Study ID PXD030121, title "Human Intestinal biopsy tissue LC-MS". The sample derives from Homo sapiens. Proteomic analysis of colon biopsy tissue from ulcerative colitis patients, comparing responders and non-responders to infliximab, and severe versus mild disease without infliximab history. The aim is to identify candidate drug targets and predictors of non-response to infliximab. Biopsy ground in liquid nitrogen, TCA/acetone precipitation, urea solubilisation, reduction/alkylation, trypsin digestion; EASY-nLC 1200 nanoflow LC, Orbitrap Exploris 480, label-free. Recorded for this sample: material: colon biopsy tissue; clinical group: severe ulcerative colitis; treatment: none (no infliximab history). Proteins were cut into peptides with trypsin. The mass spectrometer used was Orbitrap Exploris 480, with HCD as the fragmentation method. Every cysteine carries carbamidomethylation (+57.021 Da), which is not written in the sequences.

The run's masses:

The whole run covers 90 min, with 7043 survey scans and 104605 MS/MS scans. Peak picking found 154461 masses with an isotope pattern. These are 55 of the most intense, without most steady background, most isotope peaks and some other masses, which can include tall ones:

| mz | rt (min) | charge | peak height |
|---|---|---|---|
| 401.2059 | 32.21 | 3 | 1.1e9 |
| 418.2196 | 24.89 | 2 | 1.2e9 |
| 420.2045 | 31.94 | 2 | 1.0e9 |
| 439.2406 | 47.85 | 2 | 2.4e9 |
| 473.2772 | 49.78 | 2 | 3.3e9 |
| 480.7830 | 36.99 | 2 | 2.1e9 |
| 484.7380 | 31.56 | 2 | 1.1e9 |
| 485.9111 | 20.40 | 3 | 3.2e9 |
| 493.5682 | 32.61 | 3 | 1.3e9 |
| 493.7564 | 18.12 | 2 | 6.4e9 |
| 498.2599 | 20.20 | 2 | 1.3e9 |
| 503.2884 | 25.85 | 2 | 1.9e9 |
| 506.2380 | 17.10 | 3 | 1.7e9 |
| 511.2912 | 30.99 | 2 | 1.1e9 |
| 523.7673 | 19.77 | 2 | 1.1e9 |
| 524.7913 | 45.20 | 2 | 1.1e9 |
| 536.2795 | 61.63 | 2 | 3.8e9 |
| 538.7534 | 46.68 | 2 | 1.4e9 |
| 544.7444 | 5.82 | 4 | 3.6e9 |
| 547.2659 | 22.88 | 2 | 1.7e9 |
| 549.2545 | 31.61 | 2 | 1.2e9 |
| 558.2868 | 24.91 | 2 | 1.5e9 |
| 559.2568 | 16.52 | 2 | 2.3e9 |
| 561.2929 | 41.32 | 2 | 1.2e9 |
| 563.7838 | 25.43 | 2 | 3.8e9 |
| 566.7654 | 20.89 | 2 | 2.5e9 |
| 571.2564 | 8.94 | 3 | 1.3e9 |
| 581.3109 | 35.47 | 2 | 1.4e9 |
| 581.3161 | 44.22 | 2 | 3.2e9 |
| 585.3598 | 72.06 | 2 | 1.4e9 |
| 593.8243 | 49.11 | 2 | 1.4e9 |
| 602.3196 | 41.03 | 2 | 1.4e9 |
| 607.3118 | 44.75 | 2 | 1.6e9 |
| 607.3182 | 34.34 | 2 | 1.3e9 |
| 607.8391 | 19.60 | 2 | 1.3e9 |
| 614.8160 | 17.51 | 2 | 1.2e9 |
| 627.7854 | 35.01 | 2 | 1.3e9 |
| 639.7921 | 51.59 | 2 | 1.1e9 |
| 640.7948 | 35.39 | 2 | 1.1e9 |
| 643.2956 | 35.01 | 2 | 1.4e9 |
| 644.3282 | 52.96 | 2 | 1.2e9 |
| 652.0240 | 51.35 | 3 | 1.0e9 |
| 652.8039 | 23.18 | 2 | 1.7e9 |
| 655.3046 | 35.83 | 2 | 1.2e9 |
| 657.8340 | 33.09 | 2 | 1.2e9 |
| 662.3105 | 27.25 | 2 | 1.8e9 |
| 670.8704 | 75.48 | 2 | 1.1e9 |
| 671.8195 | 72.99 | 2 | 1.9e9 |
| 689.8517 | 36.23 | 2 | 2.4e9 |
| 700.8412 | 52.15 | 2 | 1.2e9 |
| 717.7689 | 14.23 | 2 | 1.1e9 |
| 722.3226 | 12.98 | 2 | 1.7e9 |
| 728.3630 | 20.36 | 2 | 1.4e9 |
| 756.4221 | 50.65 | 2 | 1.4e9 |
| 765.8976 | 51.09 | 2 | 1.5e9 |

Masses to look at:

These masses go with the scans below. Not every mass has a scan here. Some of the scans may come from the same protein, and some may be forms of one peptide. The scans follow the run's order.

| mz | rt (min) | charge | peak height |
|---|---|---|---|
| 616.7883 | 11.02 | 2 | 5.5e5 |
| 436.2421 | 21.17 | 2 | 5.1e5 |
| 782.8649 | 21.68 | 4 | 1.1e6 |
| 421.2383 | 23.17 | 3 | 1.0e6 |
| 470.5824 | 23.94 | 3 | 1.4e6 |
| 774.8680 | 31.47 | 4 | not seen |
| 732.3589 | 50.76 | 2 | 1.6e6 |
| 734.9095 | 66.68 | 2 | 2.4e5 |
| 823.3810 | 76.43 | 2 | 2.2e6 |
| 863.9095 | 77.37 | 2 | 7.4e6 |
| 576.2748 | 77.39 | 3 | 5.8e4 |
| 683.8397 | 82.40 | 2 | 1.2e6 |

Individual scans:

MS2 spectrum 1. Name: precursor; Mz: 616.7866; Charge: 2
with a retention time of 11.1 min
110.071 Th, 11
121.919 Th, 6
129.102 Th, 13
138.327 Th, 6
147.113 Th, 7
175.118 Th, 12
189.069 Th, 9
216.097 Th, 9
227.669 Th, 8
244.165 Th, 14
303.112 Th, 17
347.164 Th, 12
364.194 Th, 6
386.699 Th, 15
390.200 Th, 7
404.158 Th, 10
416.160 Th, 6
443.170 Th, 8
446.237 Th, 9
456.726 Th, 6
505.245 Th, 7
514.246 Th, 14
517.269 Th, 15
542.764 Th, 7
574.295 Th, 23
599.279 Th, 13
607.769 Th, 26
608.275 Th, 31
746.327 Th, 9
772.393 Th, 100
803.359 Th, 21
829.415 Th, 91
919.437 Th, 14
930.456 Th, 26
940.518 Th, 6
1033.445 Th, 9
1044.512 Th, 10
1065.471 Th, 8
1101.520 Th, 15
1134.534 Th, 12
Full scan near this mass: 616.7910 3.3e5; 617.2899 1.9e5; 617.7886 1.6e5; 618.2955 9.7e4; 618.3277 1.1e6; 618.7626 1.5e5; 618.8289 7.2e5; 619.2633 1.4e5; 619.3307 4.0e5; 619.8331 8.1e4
Identified fragments: 175.118 [y1 +R] | 347.164 [y3 +GD] | 446.237 [y4 +V] | 517.269 [y5 +A] | 574.295 [y6 +G] | 772.393 [y8 +PT] | 386.699 [y8 2+] | 829.415 [y9 +G] | 930.456 [y10 +T] | 1044.512 [y11 +N] | 1101.520 [y12 +G] | 189.069 [b2 +MG] | 303.112 [b3 +N] | 404.158 [b4 +T] | 456.726 [y10-H2O 2+] | 514.246 [y11-NH3 2+] | 542.764 [y12-NH3 2+] | 443.170 [b5-H2O] | 608.275 [precursor-NH3 2+] | 216.097 [int. NT]
ID: MGNTGPTGAVGDR
How sure: 0.99
From: Collagen alpha-2(IV) chain (COL4A2, P08572)

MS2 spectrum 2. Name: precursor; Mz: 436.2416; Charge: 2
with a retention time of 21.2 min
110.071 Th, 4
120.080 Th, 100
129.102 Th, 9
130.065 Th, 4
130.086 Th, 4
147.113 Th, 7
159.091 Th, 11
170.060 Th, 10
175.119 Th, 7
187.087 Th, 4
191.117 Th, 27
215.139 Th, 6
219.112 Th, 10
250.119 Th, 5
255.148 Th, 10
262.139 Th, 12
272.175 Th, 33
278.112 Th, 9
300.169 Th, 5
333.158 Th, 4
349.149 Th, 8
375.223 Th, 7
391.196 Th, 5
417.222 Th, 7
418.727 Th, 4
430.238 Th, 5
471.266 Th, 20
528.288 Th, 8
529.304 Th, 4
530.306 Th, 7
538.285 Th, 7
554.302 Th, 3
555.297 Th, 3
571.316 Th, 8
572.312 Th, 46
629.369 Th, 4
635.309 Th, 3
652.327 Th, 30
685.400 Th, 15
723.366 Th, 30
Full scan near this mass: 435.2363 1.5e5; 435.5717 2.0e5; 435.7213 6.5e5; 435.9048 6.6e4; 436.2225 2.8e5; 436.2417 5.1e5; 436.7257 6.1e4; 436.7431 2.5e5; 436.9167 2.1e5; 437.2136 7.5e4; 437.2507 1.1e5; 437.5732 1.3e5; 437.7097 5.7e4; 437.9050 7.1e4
Identified fragments: 175.119 [y1 +R] | 471.266 [y4 +PAQ] | 572.312 [y5 +T] | 685.400 [y6 +I] | 300.169 [b2 +WI] | 554.302 [y5-H2O] | 272.175 [a2] | 159.091 [immonium W]
ID: WITPAQR
How sure: 0.98
From: Collagen alpha-1(XV) chain (COL15A1, P39059)
Another precursor seems to contribute: FANYIDK [z=2] - 147.113 [y1] | 219.112 [b2] | 262.139 [y2] | 375.223 [y3] | 538.285 [y4] | 652.327 [y5] | 723.366 [y6]

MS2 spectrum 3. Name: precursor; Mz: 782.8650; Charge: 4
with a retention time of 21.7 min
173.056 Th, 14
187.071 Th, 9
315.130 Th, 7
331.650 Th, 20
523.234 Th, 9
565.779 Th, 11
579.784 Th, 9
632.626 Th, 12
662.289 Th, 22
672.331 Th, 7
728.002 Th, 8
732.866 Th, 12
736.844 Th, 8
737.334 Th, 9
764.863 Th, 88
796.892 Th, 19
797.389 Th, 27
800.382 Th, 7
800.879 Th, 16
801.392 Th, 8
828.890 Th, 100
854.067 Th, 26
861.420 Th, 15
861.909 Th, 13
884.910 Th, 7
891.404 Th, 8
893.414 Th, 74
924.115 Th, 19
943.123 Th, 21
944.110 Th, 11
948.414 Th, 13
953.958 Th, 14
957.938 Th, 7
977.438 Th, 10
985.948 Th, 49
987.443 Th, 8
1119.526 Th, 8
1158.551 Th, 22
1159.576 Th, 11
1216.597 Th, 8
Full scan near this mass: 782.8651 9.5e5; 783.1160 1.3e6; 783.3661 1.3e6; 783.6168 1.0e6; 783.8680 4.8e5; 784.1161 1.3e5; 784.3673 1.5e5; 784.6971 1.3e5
Identified fragments: 662.289 [y6] | 331.650 [y6 2+] | 764.863 [y15 2+] | 800.382 [y16 2+ +A] | 828.890 [y17 2+ +G] | 893.414 [y18 2+ +E] | 985.948 [y20 2+ +GQ] | 1119.526 [y23 2+ +GPI] | 854.067 [y26 3+ +GHQ] | 924.115 [y28 3+ +PI] | 943.123 [y29 3+ +G] | 173.056 [b2 +GD] | 891.404 [b9] | 948.414 [b10 +G] | 523.234 [b11 2+ +P] | 1158.551 [b12 +I] | 579.784 [b12 2+] | 672.331 [b14 2+ +GQ] | 736.844 [b15 2+ +E] | 800.879 [b17 2+ +GA] | 732.866 [y15-CH4SO 2+] | 796.892 [y17-CH4SO 2+] | 884.910 [y18-NH3 2+] | 953.958 [y20-CH4SO 2+] | 977.438 [y20-NH3 2+] | 187.071 [int. EG] | 315.130 [int. GQE] | 797.389 [y17-CH4SO 2+ isotope]
ID: GDEGPIGHQGPIGQEGAP(ox)GRP(ox)GSP(ox)GLP(ox)GM(ox)P(ox)GR
How sure: 0.35
Next best: other, 0.65
From: Collagen alpha-2(IV) chain (COL4A2, P08572), if the peptide is right

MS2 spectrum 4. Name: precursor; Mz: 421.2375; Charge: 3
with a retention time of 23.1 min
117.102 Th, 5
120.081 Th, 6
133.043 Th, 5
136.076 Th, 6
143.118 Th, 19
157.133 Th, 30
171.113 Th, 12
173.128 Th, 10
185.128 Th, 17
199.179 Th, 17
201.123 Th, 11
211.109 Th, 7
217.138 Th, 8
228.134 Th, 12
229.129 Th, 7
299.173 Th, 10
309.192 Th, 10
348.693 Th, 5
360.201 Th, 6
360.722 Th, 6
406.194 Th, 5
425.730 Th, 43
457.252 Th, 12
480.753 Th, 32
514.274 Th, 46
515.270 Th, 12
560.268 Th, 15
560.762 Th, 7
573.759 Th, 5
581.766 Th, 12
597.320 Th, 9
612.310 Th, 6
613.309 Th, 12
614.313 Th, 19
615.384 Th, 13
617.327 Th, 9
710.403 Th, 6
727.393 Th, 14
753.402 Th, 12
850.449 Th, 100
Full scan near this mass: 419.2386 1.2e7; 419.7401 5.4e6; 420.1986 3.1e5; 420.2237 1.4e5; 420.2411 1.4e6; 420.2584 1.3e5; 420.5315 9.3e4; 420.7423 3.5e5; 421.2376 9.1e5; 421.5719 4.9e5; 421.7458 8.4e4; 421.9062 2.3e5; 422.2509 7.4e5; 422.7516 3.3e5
Identified fragments: 360.201 [y3 +QGR] | 457.252 [y4 +P] | 229.129 [y4 2+] | 514.274 [y5 +G] | 348.693 [y7 2+ +T(-h2o)V] | 753.402 [y8 +G] | 850.449 [y9 +P] | 425.730 [y9 2+] | 185.128 [b2 +IA] | 480.753 [y10-H2O 2+] | 157.133 [a2] | 143.118 [int. AV-CO] | 171.113 [int. AV] | 228.134 [int. VQ] | 299.173 [int. AVQ]
ID: IAVQPGT(-h2o)VGPQGR
How sure: 0.85
Next best: other, 0.15
From: Collagen alpha-2(IV) chain (COL4A2, P08572)

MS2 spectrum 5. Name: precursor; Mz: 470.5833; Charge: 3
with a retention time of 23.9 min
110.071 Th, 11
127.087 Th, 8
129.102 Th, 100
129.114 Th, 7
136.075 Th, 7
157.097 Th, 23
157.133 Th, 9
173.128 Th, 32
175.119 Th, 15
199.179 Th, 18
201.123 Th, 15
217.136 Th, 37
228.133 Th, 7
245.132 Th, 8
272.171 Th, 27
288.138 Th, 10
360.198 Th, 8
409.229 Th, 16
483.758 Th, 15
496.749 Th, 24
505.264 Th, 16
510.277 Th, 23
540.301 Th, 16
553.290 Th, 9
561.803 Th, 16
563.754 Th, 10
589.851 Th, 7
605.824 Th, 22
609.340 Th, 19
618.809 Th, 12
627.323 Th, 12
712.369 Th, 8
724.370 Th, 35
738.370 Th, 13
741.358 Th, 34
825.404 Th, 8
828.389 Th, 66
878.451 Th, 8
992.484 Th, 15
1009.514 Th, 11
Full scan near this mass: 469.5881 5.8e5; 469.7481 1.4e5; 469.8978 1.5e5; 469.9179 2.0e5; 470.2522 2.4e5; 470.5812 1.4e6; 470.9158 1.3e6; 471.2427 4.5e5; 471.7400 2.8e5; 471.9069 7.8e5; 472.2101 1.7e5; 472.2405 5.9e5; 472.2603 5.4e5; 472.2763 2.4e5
Identified fragments: 175.119 [y1 +R] | 272.171 [y2 +P] | 409.229 [y3 +H] | 510.277 [y4 +T] | 609.340 [y5 +V] | 724.370 [y6 +D] | 1009.514 [y8 +NK(carb)] | 505.264 [y8 2+] | 561.803 [y9 2+ +I] | 627.323 [y10 2+ +M] | 157.097 [b2 +GV] | 288.138 [b3 +M] | 878.451 [y7-NH3] | 992.484 [y8-NH3] | 496.749 [y8-NH3 2+] | 553.290 [y9-NH3 2+] | 618.809 [y10-NH3 2+] | 129.102 [a2] | 173.128 [int. VT-CO] | 201.123 [int. VT] | 217.136 [int. MI-CO] | 228.133 [int. IN] | 245.132 [int. MI] | 110.071 [immonium H] | 129.114 [immonium R]
ID: GVMINK(carb)DVTHPR
How sure: 0.90
From: T-complex protein 1 subunit gamma (CCT3, P49368)

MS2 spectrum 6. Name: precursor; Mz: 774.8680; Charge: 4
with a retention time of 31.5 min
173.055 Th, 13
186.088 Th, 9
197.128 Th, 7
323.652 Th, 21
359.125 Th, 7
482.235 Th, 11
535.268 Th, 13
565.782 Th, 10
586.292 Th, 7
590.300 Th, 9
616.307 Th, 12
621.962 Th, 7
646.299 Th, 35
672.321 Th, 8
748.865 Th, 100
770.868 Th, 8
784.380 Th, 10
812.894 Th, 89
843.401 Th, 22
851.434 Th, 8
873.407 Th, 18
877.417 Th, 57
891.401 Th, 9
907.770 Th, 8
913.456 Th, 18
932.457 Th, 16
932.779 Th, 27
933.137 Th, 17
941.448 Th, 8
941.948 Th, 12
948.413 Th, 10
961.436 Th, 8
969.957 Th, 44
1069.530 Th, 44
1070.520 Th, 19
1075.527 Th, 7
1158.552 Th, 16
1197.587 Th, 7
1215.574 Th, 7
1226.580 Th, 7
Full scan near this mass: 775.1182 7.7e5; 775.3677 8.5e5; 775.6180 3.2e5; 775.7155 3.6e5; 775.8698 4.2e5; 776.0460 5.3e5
Identified fragments: 646.299 [y6] | 323.652 [y6 2+] | 913.456 [y9 +PGL] | 748.865 [y15 2+] | 784.380 [y16 2+ +A] | 812.894 [y17 2+ +G] | 877.417 [y18 2+ +E] | 941.448 [y19 2+ +Q] | 969.957 [y20 2+ +G] | 843.401 [y26 3+] | 932.457 [y29 3+ +GPI] | 173.055 [b2 +GD] | 359.125 [b4 +EG] | 891.401 [b9] | 948.413 [b10 +G] | 1158.552 [b12 +PI] | 1215.574 [b13 +G] | 672.321 [b14 2+ +Q] | 961.436 [y20-NH3 2+] | 186.088 [int. QG] | 590.300 [int. PIGHQG] | 941.948 [y19 2+ isotope]
ID: GDEGPIGHQGPIGQEGAP(ox)GRP(ox)GSPGLP(ox)GMP(ox)GR
How sure: 0.25
Next best: GDEGPIGHQGPIGQEGAP(ox)GRP(ox)GSPGLPGM(ox)P(ox)GR, 0.05; GDEGPIGHQGPIGQEGAP(ox)GRP(ox)GSPGLP(ox)GM(ox)PGR, 0.05; other, 0.65
Positional isomers that this scan does not fully resolve.
From: Collagen alpha-2(IV) chain (COL4A2, P08572), if the peptide is right

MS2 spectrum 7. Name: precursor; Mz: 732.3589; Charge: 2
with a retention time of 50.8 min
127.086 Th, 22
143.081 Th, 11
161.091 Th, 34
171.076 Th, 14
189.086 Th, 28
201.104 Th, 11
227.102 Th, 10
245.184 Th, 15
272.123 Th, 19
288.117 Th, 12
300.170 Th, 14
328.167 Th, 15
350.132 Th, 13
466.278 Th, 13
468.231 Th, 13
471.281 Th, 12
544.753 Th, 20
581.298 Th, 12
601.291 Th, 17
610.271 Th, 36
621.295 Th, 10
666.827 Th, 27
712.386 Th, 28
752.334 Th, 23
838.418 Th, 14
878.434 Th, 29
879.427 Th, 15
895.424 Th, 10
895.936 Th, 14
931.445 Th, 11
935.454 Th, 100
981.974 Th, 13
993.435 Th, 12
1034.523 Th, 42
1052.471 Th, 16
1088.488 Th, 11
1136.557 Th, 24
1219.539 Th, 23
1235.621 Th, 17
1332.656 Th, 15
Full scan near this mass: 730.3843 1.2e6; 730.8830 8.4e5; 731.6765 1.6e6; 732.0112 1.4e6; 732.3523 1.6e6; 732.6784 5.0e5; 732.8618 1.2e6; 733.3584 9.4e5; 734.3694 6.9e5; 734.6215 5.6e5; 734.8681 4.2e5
Identified fragments: 245.184 [y2 +LI] | 471.281 [y4 +PE] | 712.386 [y7 +PGS] | 1136.557 [y11] | 1235.621 [y12 +V] | 1332.656 [y13 +P] | 666.827 [y13 2+] | 328.167 [b3 +MPV] | 752.334 [b7] | 993.435 [b10 +PGS] | 1219.539 [b12 +PE] | 610.271 [b12 2+] | 201.104 [a2] | 300.170 [a3] | 288.117 [int. DTA] | 621.295 [int. PVDTAH]
ID: MPVDTAHPGSPELI
How sure: 0.99
From: Collagen alpha-1(XV) chain (COL15A1, P39059)

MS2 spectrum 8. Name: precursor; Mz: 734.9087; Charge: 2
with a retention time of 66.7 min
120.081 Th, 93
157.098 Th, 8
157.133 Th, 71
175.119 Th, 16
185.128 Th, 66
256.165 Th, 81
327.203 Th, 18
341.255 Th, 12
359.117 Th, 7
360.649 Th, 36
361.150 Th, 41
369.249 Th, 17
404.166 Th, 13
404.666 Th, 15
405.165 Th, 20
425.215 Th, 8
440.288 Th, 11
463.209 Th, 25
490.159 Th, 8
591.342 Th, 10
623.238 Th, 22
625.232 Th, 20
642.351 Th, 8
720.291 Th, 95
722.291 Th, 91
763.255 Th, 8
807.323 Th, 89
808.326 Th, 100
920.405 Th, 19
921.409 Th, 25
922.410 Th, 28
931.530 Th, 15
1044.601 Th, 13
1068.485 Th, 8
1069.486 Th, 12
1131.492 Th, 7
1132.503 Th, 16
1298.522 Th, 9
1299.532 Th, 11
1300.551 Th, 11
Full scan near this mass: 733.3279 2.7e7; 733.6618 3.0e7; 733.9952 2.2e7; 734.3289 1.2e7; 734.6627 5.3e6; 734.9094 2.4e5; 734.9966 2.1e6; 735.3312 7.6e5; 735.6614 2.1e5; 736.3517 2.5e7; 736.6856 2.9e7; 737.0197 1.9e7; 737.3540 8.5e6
Identified fragments: 175.119 [y1 +R] | 931.530 [y8] | 1044.601 [y9 +L] | 591.342 [y10 2+ +H] | 425.215 [b4]
ID: LSSHLQDLSTIVR
How sure: 0.75
Next best: other, 0.25
From: Collagen alpha-1(XV) chain (COL15A1, P39059), if the peptide is right

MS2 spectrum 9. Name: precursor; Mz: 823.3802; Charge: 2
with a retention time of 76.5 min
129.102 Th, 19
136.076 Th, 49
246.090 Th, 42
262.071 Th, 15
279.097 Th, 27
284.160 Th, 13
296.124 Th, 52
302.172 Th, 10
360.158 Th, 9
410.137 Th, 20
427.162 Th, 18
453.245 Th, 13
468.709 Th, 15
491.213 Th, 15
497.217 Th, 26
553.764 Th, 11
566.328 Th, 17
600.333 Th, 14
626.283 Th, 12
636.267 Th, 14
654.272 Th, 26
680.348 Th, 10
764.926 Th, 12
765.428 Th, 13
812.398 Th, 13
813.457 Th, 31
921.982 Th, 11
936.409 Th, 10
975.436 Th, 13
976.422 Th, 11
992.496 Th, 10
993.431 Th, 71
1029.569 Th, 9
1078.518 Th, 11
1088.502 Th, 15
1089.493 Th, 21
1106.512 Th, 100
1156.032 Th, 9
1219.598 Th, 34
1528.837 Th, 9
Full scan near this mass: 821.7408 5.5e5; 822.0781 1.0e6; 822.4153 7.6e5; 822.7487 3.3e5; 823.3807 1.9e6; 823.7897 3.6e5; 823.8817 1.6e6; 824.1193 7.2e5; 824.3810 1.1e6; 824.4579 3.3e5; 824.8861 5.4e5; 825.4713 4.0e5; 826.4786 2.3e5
Identified fragments: 296.124 [y2 +NY] | 427.162 [y3 +M] | 491.213 [b4] | 654.272 [b5 +Y] | 936.409 [b8 +PNA] | 993.431 [b9 +G] | 1106.512 [b10 +L] | 1219.598 [b11 +I] | 279.097 [y2-NH3] | 410.137 [y3-NH3] | 636.267 [b5-H2O] | 1088.502 [b10-H2O] | 1089.493 [b10-NH3] | 626.283 [a5] | 1078.518 [a10] | 246.090 [int. MN] | 453.245 [int. PNAGL] | 566.328 [int. PNAGLI] | 136.076 [immonium Y]
ID: TPEYYPNAGLIMNY
How sure: 0.99
From: Apolipoprotein(a) (LPA, P08519)

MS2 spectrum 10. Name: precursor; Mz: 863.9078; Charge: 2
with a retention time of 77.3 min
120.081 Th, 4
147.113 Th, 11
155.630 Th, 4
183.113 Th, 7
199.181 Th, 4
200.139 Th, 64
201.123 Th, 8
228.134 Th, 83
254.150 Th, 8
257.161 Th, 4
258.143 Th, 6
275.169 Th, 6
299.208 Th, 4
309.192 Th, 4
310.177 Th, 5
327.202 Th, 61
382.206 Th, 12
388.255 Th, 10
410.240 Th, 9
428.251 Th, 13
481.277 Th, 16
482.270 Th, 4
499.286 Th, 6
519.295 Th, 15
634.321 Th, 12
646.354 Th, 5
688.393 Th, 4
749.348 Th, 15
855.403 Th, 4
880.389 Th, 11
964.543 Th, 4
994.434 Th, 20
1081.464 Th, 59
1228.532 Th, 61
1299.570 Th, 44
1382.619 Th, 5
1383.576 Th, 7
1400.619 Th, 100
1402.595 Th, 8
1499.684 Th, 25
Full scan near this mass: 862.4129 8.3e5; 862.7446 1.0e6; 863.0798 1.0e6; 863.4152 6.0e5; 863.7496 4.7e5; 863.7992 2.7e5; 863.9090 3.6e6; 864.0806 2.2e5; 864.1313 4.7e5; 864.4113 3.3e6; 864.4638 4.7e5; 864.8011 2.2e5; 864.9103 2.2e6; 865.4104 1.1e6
Identified fragments: 147.113 [y1 +K] | 275.169 [y2 +Q] | 388.255 [y3 +L] | 519.295 [y4 +M] | 634.321 [y5 +D] | 749.348 [y6 +D] | 880.389 [y7 +M] | 994.434 [y8 +N] | 1081.464 [y9 +S] | 1228.532 [y10 +F] | 1299.570 [y11 +A] | 1400.619 [y12 +T] | 1499.684 [y13 +V] | 228.134 [b2 +NL] | 327.202 [b3 +V] | 428.251 [b4 +T] | 499.286 [b5 +A] | 646.354 [b6 +F] | 257.161 [y2-H2O] | 258.143 [y2-NH3] | 309.192 [b3-H2O] | 310.177 [b3-NH3] | 410.240 [b4-H2O] | 481.277 [b5-H2O] | 200.139 [a2] | 299.208 [a3] | 855.403 [precursor-NH3 2+] | 183.113 [int. VT-H2O] | 201.123 [int. VT] | 120.081 [immonium F]
ID: NLVTAFSNMDDMLQK
How sure: 0.99
From: Collagen alpha-1(XV) chain (COL15A1, P39059)

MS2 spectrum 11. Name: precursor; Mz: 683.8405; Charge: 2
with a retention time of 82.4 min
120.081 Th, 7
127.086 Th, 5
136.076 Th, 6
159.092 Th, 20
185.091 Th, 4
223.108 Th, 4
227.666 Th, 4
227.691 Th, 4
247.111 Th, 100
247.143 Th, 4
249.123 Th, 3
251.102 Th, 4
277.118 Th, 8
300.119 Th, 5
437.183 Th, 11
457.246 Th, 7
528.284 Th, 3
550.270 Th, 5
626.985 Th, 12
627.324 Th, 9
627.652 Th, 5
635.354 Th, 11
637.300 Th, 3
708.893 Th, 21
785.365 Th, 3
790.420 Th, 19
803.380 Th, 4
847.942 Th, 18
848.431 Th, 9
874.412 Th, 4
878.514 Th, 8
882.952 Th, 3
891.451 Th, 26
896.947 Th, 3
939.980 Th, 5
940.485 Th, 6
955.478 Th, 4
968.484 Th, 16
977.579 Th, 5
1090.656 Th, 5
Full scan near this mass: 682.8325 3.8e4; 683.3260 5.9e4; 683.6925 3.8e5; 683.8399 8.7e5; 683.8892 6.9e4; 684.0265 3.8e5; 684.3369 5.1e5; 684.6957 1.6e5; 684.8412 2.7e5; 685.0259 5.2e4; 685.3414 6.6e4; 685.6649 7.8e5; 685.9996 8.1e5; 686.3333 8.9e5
Identified fragments: 247.111 [y2 +PM] | 457.246 [y4 +PL] | 528.284 [y5 +A] | 251.102 [b2 +SY] | 437.183 [b3 +W] | 550.270 [b4 +L] | 637.300 [b5 +S] | 223.108 [a2] | 136.076 [immonium Y] | 159.092 [immonium W]
ID: SYWLSTTAPLPM
How sure: 0.99
From: Collagen alpha-2(IV) chain (COL4A2, P08572) (or a close relative)

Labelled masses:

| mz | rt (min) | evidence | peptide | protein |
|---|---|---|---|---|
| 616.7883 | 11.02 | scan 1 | MGNTGPTGAVGDR | COL4A2 |
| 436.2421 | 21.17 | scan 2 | WITPAQR | COL15A1 |
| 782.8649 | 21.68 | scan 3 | GDEGPIGHQGPIGQEGAP(ox)GRP(ox)GSP(ox)GLP(ox)GM(ox)P(ox)GR (only a guess) | COL4A2, if the peptide is right |
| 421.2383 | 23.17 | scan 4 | IAVQPGT(-h2o)VGPQGR | COL4A2 |
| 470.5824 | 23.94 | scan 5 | GVMINK(carb)DVTHPR | CCT3 |
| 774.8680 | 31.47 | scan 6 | GDEGPIGHQGPIGQEGAP(ox)GRP(ox)GSPGLP(ox)GMP(ox)GR (only a guess) | COL4A2, if the peptide is right |
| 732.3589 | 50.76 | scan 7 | MPVDTAHPGSPELI | COL15A1 |
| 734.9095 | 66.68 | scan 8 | LSSHLQDLSTIVR (uncertain) | COL15A1, if the peptide is right |
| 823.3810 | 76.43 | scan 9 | TPEYYPNAGLIMNY | LPA |
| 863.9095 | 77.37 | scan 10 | NLVTAFSNMDDMLQK | COL15A1 |
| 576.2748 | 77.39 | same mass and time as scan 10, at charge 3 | NLVTAFSNMDDMLQK | COL15A1 |
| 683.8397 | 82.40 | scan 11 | SYWLSTTAPLPM | COL4A2 (or a close relative) |

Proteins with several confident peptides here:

- Scans 1, 4 and 11: 3 peptides of Collagen alpha-2(IV) chain (COL4A2, P08572). These scans cover residues 1355-1367, 1397-1409 and 1564-1575 of its 1712 residues. 1 of the peptides could also come from a close relative. Scans 3 and 6 may belong here too.
- Scans 2, 7 and 10: 3 peptides of Collagen alpha-1(XV) chain (COL15A1, P39059). These scans cover residues 546-552, 967-980 and 1133-1147 of its 1388 residues. Scan 8 may belong here too.